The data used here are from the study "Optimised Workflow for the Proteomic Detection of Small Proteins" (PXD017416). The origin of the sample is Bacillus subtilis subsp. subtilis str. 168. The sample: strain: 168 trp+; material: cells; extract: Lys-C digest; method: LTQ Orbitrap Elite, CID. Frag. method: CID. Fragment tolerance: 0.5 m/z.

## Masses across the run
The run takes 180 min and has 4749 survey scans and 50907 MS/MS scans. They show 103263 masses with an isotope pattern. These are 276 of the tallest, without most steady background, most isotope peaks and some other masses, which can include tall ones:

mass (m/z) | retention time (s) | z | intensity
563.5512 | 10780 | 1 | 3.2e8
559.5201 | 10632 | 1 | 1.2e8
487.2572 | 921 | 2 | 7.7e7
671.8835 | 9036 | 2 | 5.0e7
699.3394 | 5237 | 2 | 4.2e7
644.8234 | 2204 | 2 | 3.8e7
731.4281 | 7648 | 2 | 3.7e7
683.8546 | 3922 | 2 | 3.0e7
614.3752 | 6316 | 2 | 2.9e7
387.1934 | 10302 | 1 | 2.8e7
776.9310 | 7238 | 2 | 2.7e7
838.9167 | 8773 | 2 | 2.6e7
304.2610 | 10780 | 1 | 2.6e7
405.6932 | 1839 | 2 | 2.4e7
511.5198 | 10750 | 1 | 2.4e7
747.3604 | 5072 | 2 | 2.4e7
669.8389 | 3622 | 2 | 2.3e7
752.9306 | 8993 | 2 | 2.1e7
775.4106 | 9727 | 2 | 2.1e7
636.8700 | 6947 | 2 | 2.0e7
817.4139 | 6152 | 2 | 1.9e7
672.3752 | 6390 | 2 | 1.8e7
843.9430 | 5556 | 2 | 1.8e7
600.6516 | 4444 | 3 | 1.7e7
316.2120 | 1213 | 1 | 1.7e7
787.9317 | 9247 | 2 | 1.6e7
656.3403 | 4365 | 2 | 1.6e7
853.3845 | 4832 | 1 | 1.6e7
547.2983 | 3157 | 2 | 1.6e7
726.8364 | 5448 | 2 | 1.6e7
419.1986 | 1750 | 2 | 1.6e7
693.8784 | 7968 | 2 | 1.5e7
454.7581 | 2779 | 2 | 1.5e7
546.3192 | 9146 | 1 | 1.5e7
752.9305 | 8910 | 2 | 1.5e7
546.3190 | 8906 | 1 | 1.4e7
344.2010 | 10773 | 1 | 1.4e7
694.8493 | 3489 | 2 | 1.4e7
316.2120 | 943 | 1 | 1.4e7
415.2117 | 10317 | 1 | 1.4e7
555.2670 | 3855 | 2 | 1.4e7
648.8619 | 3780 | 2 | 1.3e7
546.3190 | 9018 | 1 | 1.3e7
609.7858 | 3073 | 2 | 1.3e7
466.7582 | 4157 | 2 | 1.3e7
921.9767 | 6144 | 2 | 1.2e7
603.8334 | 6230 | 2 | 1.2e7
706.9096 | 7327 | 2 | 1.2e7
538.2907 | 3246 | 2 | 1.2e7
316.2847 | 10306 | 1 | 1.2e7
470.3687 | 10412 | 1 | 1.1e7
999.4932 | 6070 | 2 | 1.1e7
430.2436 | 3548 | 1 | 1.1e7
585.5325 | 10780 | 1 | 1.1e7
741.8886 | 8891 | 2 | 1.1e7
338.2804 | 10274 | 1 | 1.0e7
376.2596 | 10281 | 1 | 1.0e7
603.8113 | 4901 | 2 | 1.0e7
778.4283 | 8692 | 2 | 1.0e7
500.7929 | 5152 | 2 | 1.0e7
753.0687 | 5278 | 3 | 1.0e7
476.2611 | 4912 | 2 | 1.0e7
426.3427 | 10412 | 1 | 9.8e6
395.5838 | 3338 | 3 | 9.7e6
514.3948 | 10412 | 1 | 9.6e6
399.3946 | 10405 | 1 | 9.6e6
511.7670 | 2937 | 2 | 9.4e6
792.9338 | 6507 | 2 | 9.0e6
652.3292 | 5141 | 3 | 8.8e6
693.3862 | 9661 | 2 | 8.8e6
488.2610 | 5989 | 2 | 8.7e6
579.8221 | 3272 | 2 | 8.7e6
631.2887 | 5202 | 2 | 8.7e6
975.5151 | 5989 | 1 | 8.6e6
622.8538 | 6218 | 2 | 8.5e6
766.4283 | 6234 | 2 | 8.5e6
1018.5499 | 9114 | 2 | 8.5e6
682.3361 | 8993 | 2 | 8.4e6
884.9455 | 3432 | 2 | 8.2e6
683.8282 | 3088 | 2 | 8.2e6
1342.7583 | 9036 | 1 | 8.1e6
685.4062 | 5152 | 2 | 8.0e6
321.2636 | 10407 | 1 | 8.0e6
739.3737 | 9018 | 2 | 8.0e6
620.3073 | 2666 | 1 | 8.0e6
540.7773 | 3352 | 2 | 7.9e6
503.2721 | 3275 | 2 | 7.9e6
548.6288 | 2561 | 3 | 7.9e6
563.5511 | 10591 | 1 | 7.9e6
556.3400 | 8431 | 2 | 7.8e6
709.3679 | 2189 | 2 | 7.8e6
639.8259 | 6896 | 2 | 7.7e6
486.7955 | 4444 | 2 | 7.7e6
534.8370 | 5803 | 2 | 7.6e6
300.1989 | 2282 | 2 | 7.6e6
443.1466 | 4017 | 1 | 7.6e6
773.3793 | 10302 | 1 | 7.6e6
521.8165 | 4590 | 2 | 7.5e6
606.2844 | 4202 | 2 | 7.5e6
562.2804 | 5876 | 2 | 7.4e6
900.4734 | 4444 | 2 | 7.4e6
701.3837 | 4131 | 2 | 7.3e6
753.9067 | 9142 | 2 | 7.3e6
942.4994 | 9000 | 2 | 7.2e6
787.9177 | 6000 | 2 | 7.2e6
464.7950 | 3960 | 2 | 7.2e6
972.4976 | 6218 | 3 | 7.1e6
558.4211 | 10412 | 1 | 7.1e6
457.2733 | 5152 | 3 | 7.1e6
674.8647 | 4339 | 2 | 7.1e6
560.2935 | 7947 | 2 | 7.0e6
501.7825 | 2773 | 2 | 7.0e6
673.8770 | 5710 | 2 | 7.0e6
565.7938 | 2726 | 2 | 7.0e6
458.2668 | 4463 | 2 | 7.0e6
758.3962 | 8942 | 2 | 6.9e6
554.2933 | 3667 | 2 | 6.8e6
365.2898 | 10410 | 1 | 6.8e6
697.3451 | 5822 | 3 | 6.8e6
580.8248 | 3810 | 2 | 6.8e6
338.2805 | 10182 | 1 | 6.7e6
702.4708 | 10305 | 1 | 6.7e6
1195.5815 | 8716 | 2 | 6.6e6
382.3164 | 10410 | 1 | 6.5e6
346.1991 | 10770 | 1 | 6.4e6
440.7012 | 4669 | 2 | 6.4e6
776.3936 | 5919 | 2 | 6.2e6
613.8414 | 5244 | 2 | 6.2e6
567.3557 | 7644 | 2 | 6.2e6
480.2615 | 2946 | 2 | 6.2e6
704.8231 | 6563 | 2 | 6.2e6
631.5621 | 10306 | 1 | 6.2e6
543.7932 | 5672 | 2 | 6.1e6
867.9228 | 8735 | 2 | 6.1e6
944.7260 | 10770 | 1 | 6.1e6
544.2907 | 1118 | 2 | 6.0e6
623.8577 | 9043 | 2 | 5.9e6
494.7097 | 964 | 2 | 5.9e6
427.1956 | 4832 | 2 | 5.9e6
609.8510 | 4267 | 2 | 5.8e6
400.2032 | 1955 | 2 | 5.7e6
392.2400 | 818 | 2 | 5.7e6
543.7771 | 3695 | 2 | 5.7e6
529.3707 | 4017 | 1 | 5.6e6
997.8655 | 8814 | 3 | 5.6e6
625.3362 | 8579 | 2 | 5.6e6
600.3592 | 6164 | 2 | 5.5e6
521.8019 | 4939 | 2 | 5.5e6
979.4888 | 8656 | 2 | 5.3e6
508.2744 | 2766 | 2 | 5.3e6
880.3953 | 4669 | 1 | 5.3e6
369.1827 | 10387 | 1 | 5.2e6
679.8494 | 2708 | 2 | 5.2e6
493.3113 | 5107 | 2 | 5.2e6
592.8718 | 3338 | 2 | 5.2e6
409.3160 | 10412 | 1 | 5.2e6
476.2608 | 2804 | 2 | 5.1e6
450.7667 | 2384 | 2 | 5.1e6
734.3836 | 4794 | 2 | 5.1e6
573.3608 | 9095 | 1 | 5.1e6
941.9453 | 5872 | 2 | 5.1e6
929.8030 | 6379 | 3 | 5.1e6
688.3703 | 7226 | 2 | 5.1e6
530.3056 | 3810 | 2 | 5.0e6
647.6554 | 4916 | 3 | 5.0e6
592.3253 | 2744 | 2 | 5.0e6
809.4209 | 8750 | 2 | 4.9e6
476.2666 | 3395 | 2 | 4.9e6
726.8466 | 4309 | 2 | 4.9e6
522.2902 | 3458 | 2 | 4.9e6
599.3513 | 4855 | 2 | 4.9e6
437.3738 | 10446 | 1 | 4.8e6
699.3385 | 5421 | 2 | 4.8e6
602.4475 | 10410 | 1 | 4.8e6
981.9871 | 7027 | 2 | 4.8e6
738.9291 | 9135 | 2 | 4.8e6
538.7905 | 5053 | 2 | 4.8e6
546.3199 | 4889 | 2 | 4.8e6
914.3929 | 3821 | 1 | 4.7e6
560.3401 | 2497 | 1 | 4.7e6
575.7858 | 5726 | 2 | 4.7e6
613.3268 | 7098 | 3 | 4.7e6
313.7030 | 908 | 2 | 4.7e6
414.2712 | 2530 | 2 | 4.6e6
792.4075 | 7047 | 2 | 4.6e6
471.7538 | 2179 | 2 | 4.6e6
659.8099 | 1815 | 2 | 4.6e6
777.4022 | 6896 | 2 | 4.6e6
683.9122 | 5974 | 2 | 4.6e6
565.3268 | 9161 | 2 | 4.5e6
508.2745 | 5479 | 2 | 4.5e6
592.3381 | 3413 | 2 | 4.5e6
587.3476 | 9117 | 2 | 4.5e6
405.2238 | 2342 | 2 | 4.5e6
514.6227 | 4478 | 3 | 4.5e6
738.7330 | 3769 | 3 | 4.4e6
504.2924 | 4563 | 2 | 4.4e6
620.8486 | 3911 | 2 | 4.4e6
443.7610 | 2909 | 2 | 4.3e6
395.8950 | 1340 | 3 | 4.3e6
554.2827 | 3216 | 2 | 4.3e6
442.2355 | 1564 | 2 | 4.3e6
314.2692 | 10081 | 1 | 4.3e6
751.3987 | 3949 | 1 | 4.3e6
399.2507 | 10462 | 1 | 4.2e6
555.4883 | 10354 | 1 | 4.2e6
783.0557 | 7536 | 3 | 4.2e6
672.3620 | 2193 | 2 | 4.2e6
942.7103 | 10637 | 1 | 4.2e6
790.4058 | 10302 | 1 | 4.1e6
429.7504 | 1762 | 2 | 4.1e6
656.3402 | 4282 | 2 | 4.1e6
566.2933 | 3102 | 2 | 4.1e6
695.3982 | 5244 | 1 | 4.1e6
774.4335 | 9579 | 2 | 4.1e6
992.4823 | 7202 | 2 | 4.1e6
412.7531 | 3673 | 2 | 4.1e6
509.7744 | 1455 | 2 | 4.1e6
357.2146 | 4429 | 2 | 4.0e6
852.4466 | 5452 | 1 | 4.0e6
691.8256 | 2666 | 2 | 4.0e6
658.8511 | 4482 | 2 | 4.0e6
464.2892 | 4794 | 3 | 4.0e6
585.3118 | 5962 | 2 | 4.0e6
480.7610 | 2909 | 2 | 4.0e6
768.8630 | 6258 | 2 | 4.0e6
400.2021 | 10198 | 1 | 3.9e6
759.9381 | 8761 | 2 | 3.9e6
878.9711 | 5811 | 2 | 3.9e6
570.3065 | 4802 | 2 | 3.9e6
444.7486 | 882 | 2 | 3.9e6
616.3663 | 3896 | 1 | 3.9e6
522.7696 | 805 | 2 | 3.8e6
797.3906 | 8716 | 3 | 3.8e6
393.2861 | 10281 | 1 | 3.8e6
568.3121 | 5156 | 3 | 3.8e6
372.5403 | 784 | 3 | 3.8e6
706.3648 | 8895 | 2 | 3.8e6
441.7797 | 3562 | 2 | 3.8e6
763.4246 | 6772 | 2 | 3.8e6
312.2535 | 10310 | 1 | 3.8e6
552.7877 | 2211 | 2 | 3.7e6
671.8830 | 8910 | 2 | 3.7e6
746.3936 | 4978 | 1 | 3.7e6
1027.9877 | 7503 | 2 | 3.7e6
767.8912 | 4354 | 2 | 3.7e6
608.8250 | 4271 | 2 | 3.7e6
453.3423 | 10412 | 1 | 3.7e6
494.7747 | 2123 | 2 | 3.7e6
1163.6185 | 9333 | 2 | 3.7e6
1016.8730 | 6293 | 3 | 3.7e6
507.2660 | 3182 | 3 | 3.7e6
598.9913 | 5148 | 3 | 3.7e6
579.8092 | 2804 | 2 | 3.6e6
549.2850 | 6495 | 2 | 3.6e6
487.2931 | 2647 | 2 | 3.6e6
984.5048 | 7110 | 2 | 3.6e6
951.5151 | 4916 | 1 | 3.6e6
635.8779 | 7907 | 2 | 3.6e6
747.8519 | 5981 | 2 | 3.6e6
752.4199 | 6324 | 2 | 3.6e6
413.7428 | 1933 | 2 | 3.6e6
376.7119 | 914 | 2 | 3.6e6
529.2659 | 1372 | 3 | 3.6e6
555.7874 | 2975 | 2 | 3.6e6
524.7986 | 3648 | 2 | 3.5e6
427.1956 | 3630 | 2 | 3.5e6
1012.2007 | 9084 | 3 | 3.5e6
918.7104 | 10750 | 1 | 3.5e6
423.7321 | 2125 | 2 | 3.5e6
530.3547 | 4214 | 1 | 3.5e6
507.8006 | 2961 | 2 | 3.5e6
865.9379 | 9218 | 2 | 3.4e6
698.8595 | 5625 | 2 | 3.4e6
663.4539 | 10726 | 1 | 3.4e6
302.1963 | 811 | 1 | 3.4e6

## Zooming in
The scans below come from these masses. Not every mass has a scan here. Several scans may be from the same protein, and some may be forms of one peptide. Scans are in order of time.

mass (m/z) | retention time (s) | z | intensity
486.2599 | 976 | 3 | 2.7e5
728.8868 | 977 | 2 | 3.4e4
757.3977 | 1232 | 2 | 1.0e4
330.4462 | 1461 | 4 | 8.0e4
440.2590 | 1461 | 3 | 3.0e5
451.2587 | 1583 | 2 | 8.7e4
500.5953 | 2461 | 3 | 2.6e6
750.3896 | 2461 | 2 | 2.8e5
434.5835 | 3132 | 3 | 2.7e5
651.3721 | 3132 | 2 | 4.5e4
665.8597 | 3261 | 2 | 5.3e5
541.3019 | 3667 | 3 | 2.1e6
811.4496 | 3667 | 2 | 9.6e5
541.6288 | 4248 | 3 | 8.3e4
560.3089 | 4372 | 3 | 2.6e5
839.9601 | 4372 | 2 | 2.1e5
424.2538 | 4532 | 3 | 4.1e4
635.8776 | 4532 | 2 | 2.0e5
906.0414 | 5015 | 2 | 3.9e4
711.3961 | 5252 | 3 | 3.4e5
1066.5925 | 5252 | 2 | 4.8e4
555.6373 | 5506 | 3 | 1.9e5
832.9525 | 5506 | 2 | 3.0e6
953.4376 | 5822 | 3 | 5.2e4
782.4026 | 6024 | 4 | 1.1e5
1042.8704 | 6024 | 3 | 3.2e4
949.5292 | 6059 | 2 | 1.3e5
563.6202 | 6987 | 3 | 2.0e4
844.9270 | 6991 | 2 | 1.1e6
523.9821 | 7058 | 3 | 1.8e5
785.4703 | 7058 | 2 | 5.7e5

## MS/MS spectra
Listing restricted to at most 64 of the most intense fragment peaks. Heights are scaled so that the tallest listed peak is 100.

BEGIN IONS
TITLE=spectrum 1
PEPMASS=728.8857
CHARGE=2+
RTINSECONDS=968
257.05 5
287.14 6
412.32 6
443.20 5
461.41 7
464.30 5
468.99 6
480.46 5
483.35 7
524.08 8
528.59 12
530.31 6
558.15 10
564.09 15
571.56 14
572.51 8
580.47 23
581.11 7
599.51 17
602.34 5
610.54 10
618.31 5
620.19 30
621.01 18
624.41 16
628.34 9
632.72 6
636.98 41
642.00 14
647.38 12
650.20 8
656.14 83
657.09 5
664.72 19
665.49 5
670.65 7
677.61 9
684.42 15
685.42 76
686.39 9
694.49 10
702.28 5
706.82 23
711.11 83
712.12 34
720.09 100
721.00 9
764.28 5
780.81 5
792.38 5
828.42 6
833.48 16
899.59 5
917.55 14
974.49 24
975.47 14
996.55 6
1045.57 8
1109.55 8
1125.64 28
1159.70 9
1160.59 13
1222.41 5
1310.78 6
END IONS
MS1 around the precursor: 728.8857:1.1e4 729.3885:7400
Ion assignments: 412.32 [b4] | 443.20 [y4-H2O] | 461.41 [y4] | 483.35 [b5] | 571.56 [y10-H2O²⁺] | 580.47 [y10²⁺] | 624.41 [y5] | 636.98 [y11²⁺] | 656.14 [b12²⁺] | 684.42 [y12-H2O²⁺] | 720.09 [precursor-H2O²⁺] | 833.48 [b8] | 899.59 [y7-H2O] | 917.55 [y7] | 974.49 [y8] | 975.47 [y8+i] | 996.55 [b9] | 1045.57 [y9] | 1125.64 [b10] | 1159.70 [y10] | 1310.78 [b12]
Sequence: ALINAGHRYENAK
Conf.: 0.99
Protein: Dihydrolipoyl dehydrogenase (pdhD, P21880)

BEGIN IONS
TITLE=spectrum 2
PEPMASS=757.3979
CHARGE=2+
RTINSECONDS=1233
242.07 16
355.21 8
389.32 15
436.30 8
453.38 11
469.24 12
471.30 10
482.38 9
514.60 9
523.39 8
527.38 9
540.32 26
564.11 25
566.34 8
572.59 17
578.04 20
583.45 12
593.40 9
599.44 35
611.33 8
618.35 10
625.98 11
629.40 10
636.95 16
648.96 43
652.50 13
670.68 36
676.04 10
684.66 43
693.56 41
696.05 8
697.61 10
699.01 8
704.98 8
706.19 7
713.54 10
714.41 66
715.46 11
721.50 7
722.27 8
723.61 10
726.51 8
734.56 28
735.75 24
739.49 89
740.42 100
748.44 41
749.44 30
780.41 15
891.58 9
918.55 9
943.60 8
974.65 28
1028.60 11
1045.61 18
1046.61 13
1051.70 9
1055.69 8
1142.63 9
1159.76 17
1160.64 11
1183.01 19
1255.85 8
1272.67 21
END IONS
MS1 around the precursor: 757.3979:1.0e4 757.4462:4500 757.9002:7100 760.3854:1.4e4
Compared with scan 1, this peptide measures about 57.02 Da heavier. The peaks in common include scan 1's y8, y9, y10 and y11²⁺. Moved by the same mass: that scan's b4 to 469.24, b5 to 540.32.
Ion assignments: 242.07 [b2] | 355.21 [b3] | 469.24 [b4] | 540.32 [b5] | 636.95 [y11²⁺] | 648.96 [b11²⁺] | 684.66 [b12²⁺ or y12-H2O²⁺] | 693.56 [y12²⁺] | 734.56 [b7] | 748.44 [precursor-H2O²⁺] | 780.41 [y6] | 974.65 [y8] | 1028.60 [y9-NH3] | 1045.61 [y9] | 1046.61 [y9+i] | 1142.63 [y10-NH3] | 1159.76 [y10] | 1160.64 [y10+i] | 1255.85 [y11-NH3] | 1272.67 [y11]
Sequence: [Carbamidomethyl]-ALINAGHRYENAK
Conf.: 0.70
Protein: Dihydrolipoyl dehydrogenase (pdhD, P21880), if the peptide is right

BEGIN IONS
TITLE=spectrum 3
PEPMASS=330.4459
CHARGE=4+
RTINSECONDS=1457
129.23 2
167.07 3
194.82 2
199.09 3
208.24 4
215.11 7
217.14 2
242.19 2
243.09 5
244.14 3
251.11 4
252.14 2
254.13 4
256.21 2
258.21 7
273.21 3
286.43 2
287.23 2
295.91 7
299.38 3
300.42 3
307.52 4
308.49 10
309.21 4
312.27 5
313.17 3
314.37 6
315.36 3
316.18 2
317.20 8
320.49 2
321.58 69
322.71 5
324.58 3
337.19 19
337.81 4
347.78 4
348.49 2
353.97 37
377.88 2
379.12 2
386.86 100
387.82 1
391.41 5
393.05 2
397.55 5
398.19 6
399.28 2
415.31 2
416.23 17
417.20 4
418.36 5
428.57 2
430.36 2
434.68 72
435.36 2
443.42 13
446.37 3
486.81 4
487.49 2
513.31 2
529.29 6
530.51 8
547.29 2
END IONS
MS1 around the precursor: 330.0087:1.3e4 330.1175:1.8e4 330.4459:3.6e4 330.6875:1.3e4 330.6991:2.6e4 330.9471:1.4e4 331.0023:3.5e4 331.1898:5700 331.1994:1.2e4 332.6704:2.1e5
Ion assignments: 337.19 [y5²⁺] | 353.97 [b9³⁺ or y9³⁺] | 386.86 [y6²⁺] | 416.23 [y3] | 443.42 [y7²⁺ or b8-H2O²⁺] | 547.29 [b5]
Sequence: QMSSLVTRRLK
Conf.: 0.99
Protein: Dihydrolipoyl dehydrogenase (pdhD, P21880)

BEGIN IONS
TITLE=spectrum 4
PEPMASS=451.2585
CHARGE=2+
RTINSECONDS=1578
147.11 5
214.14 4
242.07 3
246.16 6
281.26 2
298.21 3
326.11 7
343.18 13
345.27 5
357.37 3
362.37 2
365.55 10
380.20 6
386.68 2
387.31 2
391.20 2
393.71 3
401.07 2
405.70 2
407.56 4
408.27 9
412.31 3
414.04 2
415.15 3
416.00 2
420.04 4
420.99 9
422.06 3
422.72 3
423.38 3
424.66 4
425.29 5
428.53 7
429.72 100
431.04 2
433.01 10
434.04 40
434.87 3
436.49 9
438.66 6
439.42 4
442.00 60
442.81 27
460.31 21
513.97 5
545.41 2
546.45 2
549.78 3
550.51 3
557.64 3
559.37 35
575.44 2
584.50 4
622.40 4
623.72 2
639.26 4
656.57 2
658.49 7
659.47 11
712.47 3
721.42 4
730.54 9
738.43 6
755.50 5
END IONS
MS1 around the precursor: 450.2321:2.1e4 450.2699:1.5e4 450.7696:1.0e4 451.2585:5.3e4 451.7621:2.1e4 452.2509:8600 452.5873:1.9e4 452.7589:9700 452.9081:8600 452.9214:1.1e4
Ion assignments: no ion series assigned
Sequence: no confident match

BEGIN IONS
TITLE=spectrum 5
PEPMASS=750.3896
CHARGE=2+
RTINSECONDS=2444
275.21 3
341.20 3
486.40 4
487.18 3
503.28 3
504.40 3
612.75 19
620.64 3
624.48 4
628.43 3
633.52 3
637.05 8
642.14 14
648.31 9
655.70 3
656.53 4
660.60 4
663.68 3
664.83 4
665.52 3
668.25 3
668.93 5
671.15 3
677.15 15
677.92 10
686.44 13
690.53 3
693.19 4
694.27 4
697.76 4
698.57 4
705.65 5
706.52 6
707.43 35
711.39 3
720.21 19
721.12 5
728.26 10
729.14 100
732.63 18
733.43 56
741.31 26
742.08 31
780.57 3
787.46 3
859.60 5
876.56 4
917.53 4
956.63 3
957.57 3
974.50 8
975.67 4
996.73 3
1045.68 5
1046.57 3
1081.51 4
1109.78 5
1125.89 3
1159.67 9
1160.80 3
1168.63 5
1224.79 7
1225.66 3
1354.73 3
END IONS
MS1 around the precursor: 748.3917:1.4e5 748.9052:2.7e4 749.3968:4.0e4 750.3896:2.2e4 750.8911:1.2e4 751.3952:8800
Relative to scan 1, this peptide measures about 43.01 Da heavier. Shared peaks include that scan's y5, y7, y8, y9, y10 and y11²⁺. Shifted by that mass: scan 1's b8 to 876.56, b10 to 1168.63.
Ion assignments: 341.20 [b3] | 624.48 [y5] | 637.05 [y11²⁺] | 642.14 [b11²⁺] | 720.21 [b7] | 721.12 [b7+i] | 741.31 [precursor-H2O²⁺] | 780.57 [y6] | 859.60 [b8-NH3] | 876.56 [b8] | 917.53 [y7] | 956.63 [y8-H2O] | 957.57 [y8-NH3] | 974.50 [y8] | 975.67 [y8+i] | 1045.68 [y9] | 1046.57 [y9+i] | 1159.67 [y10] | 1160.80 [y10+i] | 1168.63 [b10]
Sequence: [Carbamyl]-ALINAGHRYENAK
Conf.: 0.85
Protein: Dihydrolipoyl dehydrogenase (pdhD, P21880)

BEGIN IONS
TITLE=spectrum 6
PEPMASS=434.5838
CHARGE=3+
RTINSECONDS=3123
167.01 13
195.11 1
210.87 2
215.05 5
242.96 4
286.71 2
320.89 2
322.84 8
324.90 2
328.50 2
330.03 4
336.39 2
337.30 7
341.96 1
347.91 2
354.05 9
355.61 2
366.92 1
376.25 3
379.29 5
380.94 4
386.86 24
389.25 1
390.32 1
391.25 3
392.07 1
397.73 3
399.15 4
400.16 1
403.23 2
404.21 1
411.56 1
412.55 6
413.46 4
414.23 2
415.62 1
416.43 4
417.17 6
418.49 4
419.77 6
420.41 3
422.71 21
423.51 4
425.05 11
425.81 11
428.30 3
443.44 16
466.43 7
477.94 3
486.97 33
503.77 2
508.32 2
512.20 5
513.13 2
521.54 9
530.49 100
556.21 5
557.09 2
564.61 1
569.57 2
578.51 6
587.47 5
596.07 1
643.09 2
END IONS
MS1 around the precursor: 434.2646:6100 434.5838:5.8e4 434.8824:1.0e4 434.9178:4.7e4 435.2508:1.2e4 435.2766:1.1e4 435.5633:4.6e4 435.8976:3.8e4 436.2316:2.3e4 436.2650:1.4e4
Relative to scan 3, the neutral mass is about 17.02 Da lighter. Shared peaks include that scan's y3, y5²⁺ and y6²⁺.
Ion assignments: 330.03 [b3] | 337.30 [y5²⁺] | 354.05 [y9³⁺] | 386.86 [y6²⁺] | 416.43 [y3] | 417.17 [b4] | 443.44 [y7²⁺] | 486.97 [y8²⁺] | 521.54 [y9-H2O²⁺ or b9²⁺] | 530.49 [y9²⁺]
Sequence: [Gln->pyro-Glu]-QMSSLVTRRLK
Conf.: 0.99
Protein: Dihydrolipoyl dehydrogenase (pdhD, P21880)

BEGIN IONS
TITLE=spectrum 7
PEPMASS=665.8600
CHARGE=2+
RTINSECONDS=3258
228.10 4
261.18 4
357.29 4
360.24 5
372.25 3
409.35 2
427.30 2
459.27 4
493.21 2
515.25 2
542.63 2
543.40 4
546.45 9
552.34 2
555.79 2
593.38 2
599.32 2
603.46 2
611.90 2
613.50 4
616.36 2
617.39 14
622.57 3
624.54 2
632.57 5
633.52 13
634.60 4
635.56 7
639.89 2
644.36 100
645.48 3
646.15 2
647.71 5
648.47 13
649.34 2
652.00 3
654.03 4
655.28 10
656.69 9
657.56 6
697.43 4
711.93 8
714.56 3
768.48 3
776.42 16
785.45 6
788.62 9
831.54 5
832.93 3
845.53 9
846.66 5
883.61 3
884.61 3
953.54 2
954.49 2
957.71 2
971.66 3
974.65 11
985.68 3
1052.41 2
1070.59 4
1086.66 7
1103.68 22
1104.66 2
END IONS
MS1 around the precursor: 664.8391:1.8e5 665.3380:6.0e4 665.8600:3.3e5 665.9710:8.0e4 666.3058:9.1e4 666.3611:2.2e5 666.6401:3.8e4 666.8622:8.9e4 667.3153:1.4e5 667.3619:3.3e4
Ion assignments: 228.10 [b2] | 261.18 [y2] | 357.29 [b3] | 360.24 [y3] | 459.27 [y4] | 543.40 [b4] | 546.45 [y5] | 552.34 [y9²⁺] | 616.36 [y10²⁺] | 617.39 [y6] | 656.69 [precursor-H2O²⁺] | 697.43 [b5-NH3] | 714.56 [b5] | 768.48 [b6-NH3] | 785.45 [b6] | 788.62 [y7] | 953.54 [b8-H2O] | 971.66 [b8] | 974.65 [y8] | 1070.59 [b9] | 1086.66 [y9-NH3] | 1103.68 [y9] | 1104.66 [y9+i]
Sequence: VQEWK[Carbamyl]ASVVNK
Conf.: 0.90
Protein: Dihydrolipoyl dehydrogenase (pdhD, P21880)

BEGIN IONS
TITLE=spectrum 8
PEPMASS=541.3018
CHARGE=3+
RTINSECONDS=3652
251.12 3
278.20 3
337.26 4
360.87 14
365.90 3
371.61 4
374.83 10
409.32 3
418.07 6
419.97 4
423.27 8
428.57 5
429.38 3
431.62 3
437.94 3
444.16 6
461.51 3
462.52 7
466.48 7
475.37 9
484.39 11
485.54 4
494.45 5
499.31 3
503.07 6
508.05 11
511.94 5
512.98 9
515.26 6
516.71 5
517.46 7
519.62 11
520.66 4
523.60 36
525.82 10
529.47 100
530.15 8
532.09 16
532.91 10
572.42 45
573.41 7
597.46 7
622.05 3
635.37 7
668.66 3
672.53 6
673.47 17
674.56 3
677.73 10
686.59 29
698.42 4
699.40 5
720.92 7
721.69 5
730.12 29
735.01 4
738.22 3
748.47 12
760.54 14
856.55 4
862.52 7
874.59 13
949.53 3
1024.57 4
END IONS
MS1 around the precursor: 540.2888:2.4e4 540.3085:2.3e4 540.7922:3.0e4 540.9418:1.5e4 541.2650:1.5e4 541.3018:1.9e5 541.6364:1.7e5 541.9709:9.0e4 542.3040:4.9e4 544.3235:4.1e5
Ion assignments: 251.12 [b2] | 337.26 [y7²⁺] | 374.83 [b6²⁺] | 437.94 [y9²⁺] | 475.37 [b8²⁺] | 494.45 [y10²⁺] | 525.82 [b9²⁺] | 572.42 [y6] | 573.41 [y6+i] | 622.05 [y12²⁺] | 635.37 [b5] | 673.47 [y7] | 674.56 [y7+i] | 686.59 [y13²⁺] | 730.12 [y14²⁺] | 748.47 [b6] | 760.54 [y8] | 856.55 [y9-H2O] | 862.52 [b7] | 874.59 [y9] | 949.53 [b8]
Sequence: YSERVLNSTGALALK
Conf.: 0.99
Protein: Dihydrolipoyl dehydrogenase (pdhD, P21880)

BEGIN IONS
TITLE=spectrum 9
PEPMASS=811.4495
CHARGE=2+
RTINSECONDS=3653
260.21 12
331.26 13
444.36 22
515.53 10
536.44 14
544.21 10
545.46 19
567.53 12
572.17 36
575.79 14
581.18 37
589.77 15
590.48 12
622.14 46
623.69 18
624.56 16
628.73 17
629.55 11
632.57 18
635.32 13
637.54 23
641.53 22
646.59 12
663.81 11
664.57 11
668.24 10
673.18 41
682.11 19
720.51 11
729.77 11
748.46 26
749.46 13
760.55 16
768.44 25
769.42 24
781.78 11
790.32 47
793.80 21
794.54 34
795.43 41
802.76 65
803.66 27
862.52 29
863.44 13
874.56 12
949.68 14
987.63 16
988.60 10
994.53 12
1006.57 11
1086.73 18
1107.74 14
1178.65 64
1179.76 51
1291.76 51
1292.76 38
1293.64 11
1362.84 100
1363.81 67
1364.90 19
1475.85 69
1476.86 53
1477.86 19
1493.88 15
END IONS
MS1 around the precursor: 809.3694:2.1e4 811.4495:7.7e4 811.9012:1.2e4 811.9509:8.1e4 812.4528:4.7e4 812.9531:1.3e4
The same neutral mass as scan 8, at another charge and at about the same time. Shared peaks include scan 8's b5, b6, b7, y8, y9 and y12²⁺.
Ion assignments: 260.21 [y2] | 331.26 [y3] | 444.36 [y4] | 515.53 [y5] | 536.44 [b4] | 622.14 [y12²⁺] | 635.32 [b5] | 646.59 [b12²⁺] | 682.11 [b13²⁺] | 720.51 [a6] | 748.46 [b6] | 749.46 [b6+i] | 760.55 [y8] | 802.76 [precursor-H2O²⁺] | 862.52 [b7] | 863.44 [b7+i] | 874.56 [y9] | 987.63 [y10] | 988.60 [y10+i] | 1086.73 [y11] | 1107.74 [b10] | 1178.65 [b11] | 1179.76 [b11+i] | 1291.76 [b12] | 1292.76 [b12+i] | 1362.84 [b13] | 1363.81 [b13+i] | 1475.85 [b14] | 1476.86 [b14+i]
Sequence: YSERVLNSTGALALK
Conf.: 0.99
Protein: Dihydrolipoyl dehydrogenase (pdhD, P21880)

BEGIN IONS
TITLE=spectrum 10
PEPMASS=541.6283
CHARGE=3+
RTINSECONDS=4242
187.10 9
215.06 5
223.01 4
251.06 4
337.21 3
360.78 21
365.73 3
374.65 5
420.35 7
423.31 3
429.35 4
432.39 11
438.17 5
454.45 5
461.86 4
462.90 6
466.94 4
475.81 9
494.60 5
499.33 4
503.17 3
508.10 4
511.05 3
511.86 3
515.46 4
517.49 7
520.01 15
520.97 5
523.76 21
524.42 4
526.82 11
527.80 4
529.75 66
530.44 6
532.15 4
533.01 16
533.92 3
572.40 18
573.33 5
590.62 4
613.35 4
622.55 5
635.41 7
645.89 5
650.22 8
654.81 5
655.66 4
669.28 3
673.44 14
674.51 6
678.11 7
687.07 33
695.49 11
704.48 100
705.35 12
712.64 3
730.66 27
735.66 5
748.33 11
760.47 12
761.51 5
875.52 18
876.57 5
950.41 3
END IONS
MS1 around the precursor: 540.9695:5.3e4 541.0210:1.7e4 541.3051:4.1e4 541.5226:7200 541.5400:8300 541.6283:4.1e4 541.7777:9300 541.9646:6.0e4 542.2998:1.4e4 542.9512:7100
Relative to scan 9, the neutral mass is about 0.98 Da heavier. The peaks in common include that scan's b5, b6, y5, y8 and y12²⁺.
Ion assignments: 251.06 [b2] | 337.21 [y7²⁺] | 432.39 [b7²⁺] | 475.81 [b8²⁺] | 515.46 [y5] | 572.40 [y6] | 573.33 [y6+i] | 622.55 [y12²⁺] | 635.41 [b5] | 673.44 [y7] | 674.51 [y7+i] | 687.07 [y13²⁺] | 730.66 [y14²⁺] | 748.33 [b6] | 760.47 [y8] | 761.51 [y8+i] | 875.52 [y9] | 876.57 [y9+i] | 950.41 [b8]
Sequence: YSERVLN[Deamidated]STGALALK
Conf.: 0.98
Protein: Dihydrolipoyl dehydrogenase (pdhD, P21880)

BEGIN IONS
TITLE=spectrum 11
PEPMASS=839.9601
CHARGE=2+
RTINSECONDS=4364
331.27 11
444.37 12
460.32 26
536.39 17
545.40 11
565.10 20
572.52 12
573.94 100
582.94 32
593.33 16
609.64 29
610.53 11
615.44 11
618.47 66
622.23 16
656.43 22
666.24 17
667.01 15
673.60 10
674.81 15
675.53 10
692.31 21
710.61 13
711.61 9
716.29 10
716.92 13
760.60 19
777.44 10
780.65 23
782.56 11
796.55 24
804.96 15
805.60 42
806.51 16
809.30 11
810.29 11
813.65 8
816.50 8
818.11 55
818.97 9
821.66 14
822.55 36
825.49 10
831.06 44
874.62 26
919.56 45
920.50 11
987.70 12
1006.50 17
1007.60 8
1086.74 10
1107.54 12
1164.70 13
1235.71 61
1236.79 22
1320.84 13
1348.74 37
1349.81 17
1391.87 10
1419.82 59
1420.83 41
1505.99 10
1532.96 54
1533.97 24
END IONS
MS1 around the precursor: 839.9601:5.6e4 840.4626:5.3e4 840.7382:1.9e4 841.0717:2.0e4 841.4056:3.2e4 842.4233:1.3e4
Against scan 9, this peptide measures about 57.02 Da heavier. The peaks in common include scan 9's y3, y4, y8, y9, y10, y11 and y12²⁺. Moved by the same mass: that scan's b4 to 593.33, b5 to 692.31, b6 to 805.60, b7 to 919.56, b10 to 1164.70.
Ion assignments: 331.27 [y3] | 444.37 [y4] | 460.32 [b7²⁺] | 572.52 [y6] | 582.94 [b10²⁺] | 593.33 [b4] | 618.47 [b11²⁺] | 622.23 [y12²⁺] | 673.60 [y7] | 692.31 [b5] | 710.61 [b13²⁺] | 760.60 [y8] | 777.44 [a6] | 805.60 [b6] | 806.51 [b6+i] | 831.06 [precursor-H2O²⁺] | 874.62 [y9] | 919.56 [b7] | 920.50 [b7+i] | 987.70 [y10] | 1006.50 [b8] | 1007.60 [b8+i] | 1086.74 [y11] | 1107.54 [b9] | 1164.70 [b10] | 1235.71 [b11] | 1236.79 [b11+i] | 1348.74 [b12] | 1349.81 [b12+i] | 1391.87 [a13] | 1419.82 [b13] | 1420.83 [b13+i] | 1532.96 [b14] | 1533.97 [b14+i]
Sequence: [Carbamidomethyl]-YSERVLNSTGALALK
Conf.: 0.70
Protein: Dihydrolipoyl dehydrogenase (pdhD, P21880), if the peptide is right

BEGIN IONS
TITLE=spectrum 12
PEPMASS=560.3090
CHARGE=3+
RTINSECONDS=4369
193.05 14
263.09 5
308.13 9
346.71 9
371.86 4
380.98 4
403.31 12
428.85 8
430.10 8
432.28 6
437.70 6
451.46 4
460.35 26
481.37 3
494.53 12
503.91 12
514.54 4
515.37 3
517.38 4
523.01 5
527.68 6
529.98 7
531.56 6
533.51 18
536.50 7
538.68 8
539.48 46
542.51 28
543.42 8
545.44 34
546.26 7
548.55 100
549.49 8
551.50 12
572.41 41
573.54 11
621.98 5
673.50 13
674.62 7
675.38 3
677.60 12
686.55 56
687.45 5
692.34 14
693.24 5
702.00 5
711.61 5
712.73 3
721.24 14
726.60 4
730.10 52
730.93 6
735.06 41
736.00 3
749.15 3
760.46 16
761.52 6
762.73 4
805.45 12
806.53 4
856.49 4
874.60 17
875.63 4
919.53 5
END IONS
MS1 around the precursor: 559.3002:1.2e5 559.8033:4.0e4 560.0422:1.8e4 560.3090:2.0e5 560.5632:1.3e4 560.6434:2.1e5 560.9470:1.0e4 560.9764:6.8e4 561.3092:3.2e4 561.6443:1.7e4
Against scan 9, the neutral mass is about 57.02 Da heavier. Shared peaks include that scan's y8, y9 and y12²⁺. Moved by the same mass: that scan's b5 to 692.34, b6 to 805.45, b7 to 919.53, y5 to 572.41 (y6 here).
Ion assignments: 193.05 [a1] | 308.13 [b2] | 346.71 [b5²⁺] | 380.98 [y8²⁺] | 403.31 [b6²⁺] | 428.85 [y9-H2O²⁺] | 437.70 [y9²⁺] | 460.35 [b7²⁺] | 494.53 [y10²⁺] | 503.91 [b8²⁺] | 545.44 [b9-H2O²⁺] | 572.41 [y6] | 573.54 [y6+i] | 621.98 [y12²⁺] | 673.50 [y7] | 674.62 [y7+i] | 677.60 [y13-H2O²⁺] | 686.55 [y13²⁺] | 692.34 [b5] | 693.24 [b5+i] | 730.10 [y14²⁺] | 760.46 [y8] | 761.52 [y8+i] | 805.45 [b6] | 806.53 [b6+i] | 856.49 [y9-H2O] | 874.60 [y9] | 875.63 [y9+i] | 919.53 [b7]
Sequence: [Carbamidomethyl]-YSERVLNSTGALALK
Conf.: 0.80
Protein: Dihydrolipoyl dehydrogenase (pdhD, P21880), if the peptide is right

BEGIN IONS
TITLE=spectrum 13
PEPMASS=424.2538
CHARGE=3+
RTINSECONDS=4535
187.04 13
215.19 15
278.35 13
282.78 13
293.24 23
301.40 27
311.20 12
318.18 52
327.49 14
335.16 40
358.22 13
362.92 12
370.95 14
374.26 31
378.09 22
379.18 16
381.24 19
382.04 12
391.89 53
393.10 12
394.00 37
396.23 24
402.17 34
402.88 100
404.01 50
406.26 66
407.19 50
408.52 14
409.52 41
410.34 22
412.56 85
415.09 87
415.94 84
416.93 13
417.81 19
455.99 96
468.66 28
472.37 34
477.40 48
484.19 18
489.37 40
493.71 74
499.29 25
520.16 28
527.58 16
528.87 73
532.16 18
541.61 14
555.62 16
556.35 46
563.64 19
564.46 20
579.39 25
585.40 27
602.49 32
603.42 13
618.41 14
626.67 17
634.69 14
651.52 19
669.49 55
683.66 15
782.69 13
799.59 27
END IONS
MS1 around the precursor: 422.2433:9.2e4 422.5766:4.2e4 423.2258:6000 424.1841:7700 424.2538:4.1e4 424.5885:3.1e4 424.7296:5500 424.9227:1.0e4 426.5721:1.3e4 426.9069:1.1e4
Ion assignments: 215.19 [b2] | 311.20 [b4-H2O] | 318.18 [y3] | 335.16 [b8²⁺] | 358.22 [y6²⁺] | 391.89 [b9²⁺] | 477.40 [b10²⁺] | 489.37 [y4] | 499.29 [b6] | 528.87 [y11²⁺] | 556.35 [b7] | 579.39 [y12²⁺] | 585.40 [y5-NH3] | 602.49 [y5] | 603.42 [y5+i] | 669.49 [b8]
Sequence: LTGGVAGLLK[Carbamyl]GNK
Conf.: 0.90
Protein: Dihydrolipoyl dehydrogenase (pdhD, P21880)

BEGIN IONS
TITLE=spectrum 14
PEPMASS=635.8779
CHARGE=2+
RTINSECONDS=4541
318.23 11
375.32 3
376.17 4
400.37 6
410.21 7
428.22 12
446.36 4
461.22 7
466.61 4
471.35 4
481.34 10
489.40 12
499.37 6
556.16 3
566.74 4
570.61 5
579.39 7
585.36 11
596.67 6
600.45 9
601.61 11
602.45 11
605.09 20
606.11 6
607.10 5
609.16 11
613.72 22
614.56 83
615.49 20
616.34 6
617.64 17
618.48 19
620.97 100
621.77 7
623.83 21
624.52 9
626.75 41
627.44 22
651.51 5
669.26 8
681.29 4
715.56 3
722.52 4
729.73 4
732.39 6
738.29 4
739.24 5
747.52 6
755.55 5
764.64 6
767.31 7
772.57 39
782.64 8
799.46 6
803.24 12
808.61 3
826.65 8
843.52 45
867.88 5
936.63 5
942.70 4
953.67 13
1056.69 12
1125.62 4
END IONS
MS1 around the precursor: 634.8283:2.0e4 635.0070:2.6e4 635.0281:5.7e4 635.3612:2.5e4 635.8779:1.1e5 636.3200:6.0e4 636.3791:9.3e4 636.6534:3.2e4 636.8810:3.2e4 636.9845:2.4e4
The same neutral mass as scan 13, at another charge and at about the same time. Recurring here: scan 13's b6, y3, y4, y5 and y12²⁺.
Ion assignments: 318.23 [y3] | 400.37 [a5] | 428.22 [b5] | 481.34 [b6-H2O] | 489.40 [y4] | 499.37 [b6] | 579.39 [y12²⁺] | 585.36 [y5-NH3] | 602.45 [y5] | 626.75 [precursor-H2O²⁺] | 651.51 [b8-H2O] | 715.56 [y6] | 755.55 [y7-NH3] | 772.57 [y7] | 782.64 [b9] | 826.65 [y8-NH3] | 843.52 [y8] | 936.63 [b10-NH3] | 942.70 [y9] | 953.67 [b10] | 1056.69 [y11]
Sequence: LTGGVAGLLK[Carbamyl]GNK
Conf.: 0.90
Protein: Dihydrolipoyl dehydrogenase (pdhD, P21880)

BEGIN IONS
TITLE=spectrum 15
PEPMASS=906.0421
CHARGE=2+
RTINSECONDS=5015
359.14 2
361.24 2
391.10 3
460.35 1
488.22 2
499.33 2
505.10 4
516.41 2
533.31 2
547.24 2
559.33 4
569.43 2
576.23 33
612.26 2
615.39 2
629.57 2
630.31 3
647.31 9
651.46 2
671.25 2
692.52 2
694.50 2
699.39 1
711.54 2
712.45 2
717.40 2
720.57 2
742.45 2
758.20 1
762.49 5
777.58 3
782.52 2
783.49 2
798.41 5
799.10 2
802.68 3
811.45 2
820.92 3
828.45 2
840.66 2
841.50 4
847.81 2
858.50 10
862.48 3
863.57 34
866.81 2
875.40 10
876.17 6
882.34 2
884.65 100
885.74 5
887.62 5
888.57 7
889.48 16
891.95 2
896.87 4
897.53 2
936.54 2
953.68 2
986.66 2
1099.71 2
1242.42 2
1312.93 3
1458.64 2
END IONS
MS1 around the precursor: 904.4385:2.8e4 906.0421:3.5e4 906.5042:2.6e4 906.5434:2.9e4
Ion assignments: no ion series assigned
Sequence: no peptide assigned

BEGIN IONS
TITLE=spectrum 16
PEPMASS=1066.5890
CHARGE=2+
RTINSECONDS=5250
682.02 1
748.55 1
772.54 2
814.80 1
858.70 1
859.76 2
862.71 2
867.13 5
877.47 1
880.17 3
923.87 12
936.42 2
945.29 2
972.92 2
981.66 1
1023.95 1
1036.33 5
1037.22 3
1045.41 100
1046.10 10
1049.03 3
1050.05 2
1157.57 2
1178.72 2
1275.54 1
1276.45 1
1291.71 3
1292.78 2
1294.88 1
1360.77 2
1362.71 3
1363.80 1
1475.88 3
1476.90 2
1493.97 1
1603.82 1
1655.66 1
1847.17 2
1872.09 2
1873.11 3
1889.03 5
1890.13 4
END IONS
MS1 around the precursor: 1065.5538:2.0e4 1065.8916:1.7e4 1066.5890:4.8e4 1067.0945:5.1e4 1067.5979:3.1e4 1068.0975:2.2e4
Ion assignments: no ion series assigned
Sequence: not identified

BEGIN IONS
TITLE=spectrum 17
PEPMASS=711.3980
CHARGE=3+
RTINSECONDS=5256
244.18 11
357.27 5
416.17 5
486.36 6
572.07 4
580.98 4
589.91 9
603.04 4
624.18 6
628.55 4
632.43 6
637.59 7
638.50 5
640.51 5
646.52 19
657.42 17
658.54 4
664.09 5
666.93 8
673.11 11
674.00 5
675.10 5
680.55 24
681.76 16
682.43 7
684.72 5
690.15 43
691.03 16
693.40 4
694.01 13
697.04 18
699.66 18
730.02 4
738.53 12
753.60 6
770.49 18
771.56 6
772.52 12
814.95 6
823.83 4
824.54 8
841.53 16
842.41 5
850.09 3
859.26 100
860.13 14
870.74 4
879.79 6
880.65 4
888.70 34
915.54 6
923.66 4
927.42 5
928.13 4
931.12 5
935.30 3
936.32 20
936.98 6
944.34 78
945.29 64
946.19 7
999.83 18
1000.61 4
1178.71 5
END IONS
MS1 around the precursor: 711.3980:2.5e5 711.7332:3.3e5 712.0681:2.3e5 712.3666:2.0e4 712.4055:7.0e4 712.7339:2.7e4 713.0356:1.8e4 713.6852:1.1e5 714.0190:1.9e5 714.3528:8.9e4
Ion assignments: 244.18 [y2] | 357.27 [y3] | 486.36 [y4] | 589.91 [b11²⁺] | 646.52 [b12²⁺] | 657.42 [y5] | 658.54 [y5+i] | 673.11 [b13-H2O²⁺] | 738.53 [b14²⁺] | 770.49 [y6] | 771.56 [y6+i] | 841.53 [y7] | 842.41 [y7+i] | 888.70 [b16²⁺] | 1178.71 [b11]
Sequence: YSERVLNSTGALALK[Carbamyl]EIPK
Conf.: 0.40
Protein: Dihydrolipoyl dehydrogenase (pdhD, P21880), if the peptide is right

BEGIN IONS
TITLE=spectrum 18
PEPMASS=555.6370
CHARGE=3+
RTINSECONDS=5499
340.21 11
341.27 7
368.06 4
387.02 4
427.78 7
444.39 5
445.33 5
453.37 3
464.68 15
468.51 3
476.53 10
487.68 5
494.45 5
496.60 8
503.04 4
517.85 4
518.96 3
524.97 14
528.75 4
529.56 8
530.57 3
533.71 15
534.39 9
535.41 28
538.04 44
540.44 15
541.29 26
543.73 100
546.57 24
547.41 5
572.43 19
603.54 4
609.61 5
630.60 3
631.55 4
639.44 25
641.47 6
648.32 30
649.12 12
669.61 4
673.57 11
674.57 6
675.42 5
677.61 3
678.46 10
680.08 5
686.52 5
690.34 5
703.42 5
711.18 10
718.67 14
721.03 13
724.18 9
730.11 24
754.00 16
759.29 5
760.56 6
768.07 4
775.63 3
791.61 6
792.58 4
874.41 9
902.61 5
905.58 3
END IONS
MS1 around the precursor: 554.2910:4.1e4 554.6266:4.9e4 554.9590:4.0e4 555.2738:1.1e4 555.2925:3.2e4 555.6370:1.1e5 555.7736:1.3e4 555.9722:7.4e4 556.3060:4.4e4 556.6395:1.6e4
Compared with scan 9, this peptide measures about 43.00 Da heavier. Recurring here: that scan's y8 and y9. Shifted by that mass: that scan's b5 to 678.46, b6 to 791.61, b7 to 905.58.
Ion assignments: 453.37 [b7²⁺] | 494.45 [y10²⁺] | 543.73 [y11²⁺] | 572.43 [y6] | 673.57 [y7] | 674.57 [y7+i] | 678.46 [b5] | 686.52 [y13²⁺] | 730.11 [y14²⁺] | 760.56 [y8] | 791.61 [b6] | 874.41 [y9] | 905.58 [b7]
Sequence: [Carbamyl]-YSERVLNSTGALALK
Conf.: 0.85
Protein: Dihydrolipoyl dehydrogenase (pdhD, P21880)

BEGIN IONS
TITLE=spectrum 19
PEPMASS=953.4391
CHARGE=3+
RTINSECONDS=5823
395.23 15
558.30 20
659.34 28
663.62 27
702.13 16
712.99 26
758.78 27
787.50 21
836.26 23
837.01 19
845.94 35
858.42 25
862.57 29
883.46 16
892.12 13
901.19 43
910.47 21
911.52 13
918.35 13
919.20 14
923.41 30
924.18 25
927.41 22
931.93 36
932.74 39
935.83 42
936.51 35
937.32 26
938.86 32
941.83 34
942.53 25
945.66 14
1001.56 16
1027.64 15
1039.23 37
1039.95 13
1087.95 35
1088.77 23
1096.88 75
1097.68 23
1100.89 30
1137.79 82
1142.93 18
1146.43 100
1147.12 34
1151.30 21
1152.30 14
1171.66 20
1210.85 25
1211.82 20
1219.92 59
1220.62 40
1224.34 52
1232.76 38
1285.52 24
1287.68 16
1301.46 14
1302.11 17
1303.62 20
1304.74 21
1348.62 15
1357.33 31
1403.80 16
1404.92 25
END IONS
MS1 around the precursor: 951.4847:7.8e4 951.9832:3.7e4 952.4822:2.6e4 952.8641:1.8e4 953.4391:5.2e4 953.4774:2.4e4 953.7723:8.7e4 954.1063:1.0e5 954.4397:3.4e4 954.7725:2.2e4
Ion assignments: 395.23 [y3] | 558.30 [y4] | 659.34 [y5] | 663.62 [b12²⁺] | 712.99 [b13²⁺] | 787.50 [y6] | 836.26 [b15²⁺ or y14-H2O²⁺] | 858.42 [y7] | 927.41 [y8-H2O] | 938.86 [y16²⁺] | 945.66 [y8] | 1027.64 [b19-H2O²⁺] | 1039.23 [y18²⁺] | 1096.88 [y19²⁺] | 1100.89 [b20²⁺] | 1146.43 [y20²⁺] | 1151.30 [b21²⁺] | 1219.92 [y21²⁺] | 1232.76 [b22²⁺] | 1285.52 [y11-H2O] | 1301.46 [y22²⁺] | 1303.62 [y11]
Sequence: GEAYFVDSNSVRVMDENSAQTYTFK
Conf.: 0.99
Protein: Dihydrolipoyl dehydrogenase (pdhD, P21880)

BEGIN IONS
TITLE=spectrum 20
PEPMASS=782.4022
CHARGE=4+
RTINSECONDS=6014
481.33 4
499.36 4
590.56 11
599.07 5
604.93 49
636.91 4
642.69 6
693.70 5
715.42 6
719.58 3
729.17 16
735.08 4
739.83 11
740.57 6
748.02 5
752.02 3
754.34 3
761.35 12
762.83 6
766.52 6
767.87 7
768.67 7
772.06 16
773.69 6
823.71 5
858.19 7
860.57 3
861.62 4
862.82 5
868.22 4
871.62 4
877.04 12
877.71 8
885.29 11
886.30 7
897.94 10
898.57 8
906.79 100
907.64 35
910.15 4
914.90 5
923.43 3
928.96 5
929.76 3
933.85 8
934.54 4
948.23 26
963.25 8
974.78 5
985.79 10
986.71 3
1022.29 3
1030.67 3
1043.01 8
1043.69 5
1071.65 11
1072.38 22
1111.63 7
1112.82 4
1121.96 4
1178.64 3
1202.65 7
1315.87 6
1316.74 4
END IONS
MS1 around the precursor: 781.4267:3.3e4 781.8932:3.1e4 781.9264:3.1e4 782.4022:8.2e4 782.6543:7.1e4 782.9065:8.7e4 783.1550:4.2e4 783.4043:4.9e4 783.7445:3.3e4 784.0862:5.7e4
Ion assignments: 481.33 [b6-H2O] | 499.36 [b6] | 604.93 [y16³⁺] | 729.17 [y13²⁺] | 858.19 [y15²⁺] | 877.04 [y23³⁺] | 897.94 [y16-H2O²⁺ or y16-NH3²⁺] | 906.79 [y16²⁺] | 948.23 [y26³⁺] | 963.25 [y17²⁺] | 985.79 [y27³⁺ or b10] | 1043.01 [y18²⁺] | 1071.65 [y19²⁺] | 1202.65 [b12]
Sequence: ATLGGVC[Carbamidomethyl]LNVGC[Carbamidomethyl]IPSK[Carbamyl]ALINAGHRYENAK
Conf.: 0.85
Protein: Dihydrolipoyl dehydrogenase (pdhD, P21880)

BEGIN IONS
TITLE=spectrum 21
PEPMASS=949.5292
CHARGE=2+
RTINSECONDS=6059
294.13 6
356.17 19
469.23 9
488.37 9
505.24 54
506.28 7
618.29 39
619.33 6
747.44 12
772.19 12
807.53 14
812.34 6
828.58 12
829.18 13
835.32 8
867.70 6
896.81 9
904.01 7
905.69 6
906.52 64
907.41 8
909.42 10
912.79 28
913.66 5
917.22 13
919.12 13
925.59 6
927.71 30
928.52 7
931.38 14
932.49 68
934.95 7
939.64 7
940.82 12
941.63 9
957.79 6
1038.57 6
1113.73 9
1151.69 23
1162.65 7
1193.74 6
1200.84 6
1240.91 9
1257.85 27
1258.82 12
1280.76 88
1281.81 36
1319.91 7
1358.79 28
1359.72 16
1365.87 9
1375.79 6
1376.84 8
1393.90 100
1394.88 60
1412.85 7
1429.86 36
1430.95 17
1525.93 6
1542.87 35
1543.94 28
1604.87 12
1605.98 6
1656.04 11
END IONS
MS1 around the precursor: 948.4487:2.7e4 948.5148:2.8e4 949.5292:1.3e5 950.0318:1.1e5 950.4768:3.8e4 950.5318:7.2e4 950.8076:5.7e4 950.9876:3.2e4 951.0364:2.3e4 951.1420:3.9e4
Ion assignments: 294.13 [y2] | 356.17 [b3] | 469.23 [b4] | 488.37 [y4-NH3] | 505.24 [y4] | 506.28 [y4+i] | 618.29 [y5] | 619.33 [y5+i] | 747.44 [y6] | 772.19 [y14²⁺] | 828.58 [y15²⁺] | 939.64 [y8-H2O] | 940.82 [precursor-H2O²⁺] | 957.79 [y8] | 1038.57 [b10] | 1113.73 [y9] | 1151.69 [b11] | 1200.84 [y10] | 1257.85 [y11] | 1258.82 [y11+i] | 1280.76 [b12] | 1281.81 [b12+i] | 1358.79 [y12] | 1359.72 [y12+i] | 1365.87 [a13] | 1375.79 [b13-H2O] | 1376.84 [b13-NH3] | 1393.90 [b13] | 1394.88 [b13+i] | 1412.85 [y13-NH3] | 1429.86 [y13] | 1430.95 [y13+i] | 1525.93 [y14-NH3] | 1542.87 [y14] | 1543.94 [y14+i] | 1604.87 [b15] | 1605.98 [b15+i] | 1656.04 [y15]
Sequence: [Carbamidomethyl]-NAIIATGSRPIELPNFK
Conf.: 0.75
Protein: Dihydrolipoyl dehydrogenase (pdhD, P21880), if the peptide is right

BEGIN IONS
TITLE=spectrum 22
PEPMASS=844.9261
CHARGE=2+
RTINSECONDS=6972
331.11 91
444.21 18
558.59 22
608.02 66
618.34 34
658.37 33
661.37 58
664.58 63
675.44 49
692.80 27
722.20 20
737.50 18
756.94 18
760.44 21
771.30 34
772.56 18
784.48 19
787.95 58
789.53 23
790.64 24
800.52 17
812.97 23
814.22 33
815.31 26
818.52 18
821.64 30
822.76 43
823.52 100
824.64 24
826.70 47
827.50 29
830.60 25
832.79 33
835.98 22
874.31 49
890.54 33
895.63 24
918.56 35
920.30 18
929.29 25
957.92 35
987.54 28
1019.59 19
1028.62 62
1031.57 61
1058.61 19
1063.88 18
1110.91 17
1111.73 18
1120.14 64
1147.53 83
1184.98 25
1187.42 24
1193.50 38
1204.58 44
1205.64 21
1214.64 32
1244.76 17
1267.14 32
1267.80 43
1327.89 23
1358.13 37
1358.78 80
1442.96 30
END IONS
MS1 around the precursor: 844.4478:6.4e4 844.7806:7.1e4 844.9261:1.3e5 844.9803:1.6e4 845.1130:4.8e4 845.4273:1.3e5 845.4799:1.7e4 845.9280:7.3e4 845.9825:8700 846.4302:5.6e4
Ion assignments: 331.11 [y3] | 444.21 [y4] | 661.37 [y6] | 737.50 [y14²⁺] | 760.44 [y7] | 787.95 [y15²⁺] | 835.98 [precursor-H2O²⁺] | 874.31 [y8] | 929.29 [b9] | 987.54 [y9] | 1028.62 [b10] | 1147.53 [y10] | 1358.78 [b13]
Sequence: [Carbamyl]-ATLGGVC[Carbamidomethyl]LNVGC[Carbamidomethyl]IPSK
Conf.: 0.90
Protein: Dihydrolipoyl dehydrogenase (pdhD, P21880)

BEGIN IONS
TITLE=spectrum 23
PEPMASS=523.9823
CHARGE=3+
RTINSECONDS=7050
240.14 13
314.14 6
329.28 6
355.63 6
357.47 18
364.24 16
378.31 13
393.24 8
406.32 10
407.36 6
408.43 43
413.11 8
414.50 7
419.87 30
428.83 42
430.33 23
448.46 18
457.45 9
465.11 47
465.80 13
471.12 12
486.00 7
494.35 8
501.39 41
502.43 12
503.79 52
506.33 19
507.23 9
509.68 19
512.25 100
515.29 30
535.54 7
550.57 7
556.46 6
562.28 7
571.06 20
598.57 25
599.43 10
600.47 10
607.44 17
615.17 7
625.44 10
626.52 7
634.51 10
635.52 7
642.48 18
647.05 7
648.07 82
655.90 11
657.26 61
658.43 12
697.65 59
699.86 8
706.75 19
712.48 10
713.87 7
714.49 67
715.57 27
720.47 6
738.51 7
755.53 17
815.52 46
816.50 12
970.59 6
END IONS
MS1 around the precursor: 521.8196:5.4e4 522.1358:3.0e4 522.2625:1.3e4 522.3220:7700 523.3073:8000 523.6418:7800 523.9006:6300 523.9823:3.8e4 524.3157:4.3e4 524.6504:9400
Ion assignments: 240.14 [b3-H2O] | 378.31 [b7²⁺] | 408.43 [y9²⁺] | 419.87 [b8-H2O²⁺] | 428.83 [b8²⁺] | 430.33 [y4] | 448.46 [b9-H2O²⁺] | 457.45 [b9²⁺] | 465.11 [y10²⁺] | 486.00 [b10²⁺] | 501.39 [y5] | 502.43 [y5+i] | 535.54 [b11²⁺] | 550.57 [y11²⁺] | 571.06 [b12²⁺] | 600.47 [y6] | 607.44 [y12²⁺] | 625.44 [b6-NH3] | 642.48 [b6] | 647.05 [b14-H2O²⁺] | 655.90 [b14²⁺] | 657.26 [y13²⁺] | 706.75 [y14²⁺] | 712.48 [b15²⁺] | 714.49 [y8] | 715.57 [y8+i] | 738.51 [b7-NH3] | 755.53 [b7] | 815.52 [y9] | 816.50 [y9+i] | 970.59 [b10]
Sequence: ASVVNK[Carbamyl]LTGGVAGLLK
Conf.: 0.90
Protein: Dihydrolipoyl dehydrogenase (pdhD, P21880)

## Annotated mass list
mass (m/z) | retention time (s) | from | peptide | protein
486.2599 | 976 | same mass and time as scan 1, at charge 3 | ALINAGHRYENAK | pdhD
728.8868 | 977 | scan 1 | ALINAGHRYENAK | pdhD
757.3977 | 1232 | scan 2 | [Carbamidomethyl]-ALINAGHRYENAK (uncertain) | pdhD, if the peptide is right
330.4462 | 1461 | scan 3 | QMSSLVTRRLK | pdhD
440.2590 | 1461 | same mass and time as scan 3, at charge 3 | QMSSLVTRRLK | pdhD
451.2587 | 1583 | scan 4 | not assigned | -
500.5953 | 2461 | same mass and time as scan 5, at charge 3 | [Carbamyl]-ALINAGHRYENAK | pdhD
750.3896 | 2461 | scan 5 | [Carbamyl]-ALINAGHRYENAK | pdhD
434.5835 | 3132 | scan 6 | [Gln->pyro-Glu]-QMSSLVTRRLK | pdhD
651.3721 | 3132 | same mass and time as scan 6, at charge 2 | [Gln->pyro-Glu]-QMSSLVTRRLK | pdhD
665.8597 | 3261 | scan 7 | VQEWK[Carbamyl]ASVVNK | pdhD
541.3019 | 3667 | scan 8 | YSERVLNSTGALALK | pdhD
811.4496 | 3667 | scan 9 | YSERVLNSTGALALK | pdhD
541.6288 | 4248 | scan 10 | YSERVLN[Deamidated]STGALALK | pdhD
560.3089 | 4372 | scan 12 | [Carbamidomethyl]-YSERVLNSTGALALK (uncertain) | pdhD, if the peptide is right
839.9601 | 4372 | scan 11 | [Carbamidomethyl]-YSERVLNSTGALALK (uncertain) | pdhD, if the peptide is right
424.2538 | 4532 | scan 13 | LTGGVAGLLK[Carbamyl]GNK | pdhD
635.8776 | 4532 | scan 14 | LTGGVAGLLK[Carbamyl]GNK | pdhD
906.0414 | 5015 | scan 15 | not assigned | -
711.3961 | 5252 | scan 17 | YSERVLNSTGALALK[Carbamyl]EIPK (only a guess) | pdhD, if the peptide is right
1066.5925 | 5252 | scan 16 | not assigned | -
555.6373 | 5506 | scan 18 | [Carbamyl]-YSERVLNSTGALALK | pdhD
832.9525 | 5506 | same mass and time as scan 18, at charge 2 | [Carbamyl]-YSERVLNSTGALALK | pdhD
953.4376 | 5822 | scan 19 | GEAYFVDSNSVRVMDENSAQTYTFK | pdhD
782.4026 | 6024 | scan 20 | ATLGGVC[Carbamidomethyl]LNVGC[Carbamidomethyl]IPSK[Carbamyl]ALINAGHRYENAK | pdhD
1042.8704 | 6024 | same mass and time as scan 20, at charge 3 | ATLGGVC[Carbamidomethyl]LNVGC[Carbamidomethyl]IPSK[Carbamyl]ALINAGHRYENAK | pdhD
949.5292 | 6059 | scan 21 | [Carbamidomethyl]-NAIIATGSRPIELPNFK (uncertain) | pdhD, if the peptide is right
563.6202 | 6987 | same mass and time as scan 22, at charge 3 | [Carbamyl]-ATLGGVC[Carbamidomethyl]LNVGC[Carbamidomethyl]IPSK | pdhD
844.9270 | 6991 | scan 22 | [Carbamyl]-ATLGGVC[Carbamidomethyl]LNVGC[Carbamidomethyl]IPSK | pdhD
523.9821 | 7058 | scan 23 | ASVVNK[Carbamyl]LTGGVAGLLK | pdhD
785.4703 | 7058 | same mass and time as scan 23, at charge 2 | ASVVNK[Carbamyl]LTGGVAGLLK | pdhD

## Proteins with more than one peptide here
- Scans 1, 3, 5, 6, 7, 8, 9, 10, 13, 14, 18, 19, 20, 22 and 23: 9 peptides of Dihydrolipoyl dehydrogenase (pdhD, P21880). These scans cover residues 41-69, 88-111, 117-141, 159-173 and 218-228 of its 470 residues. Scans 2, 11, 12, 17 and 21 may belong here too.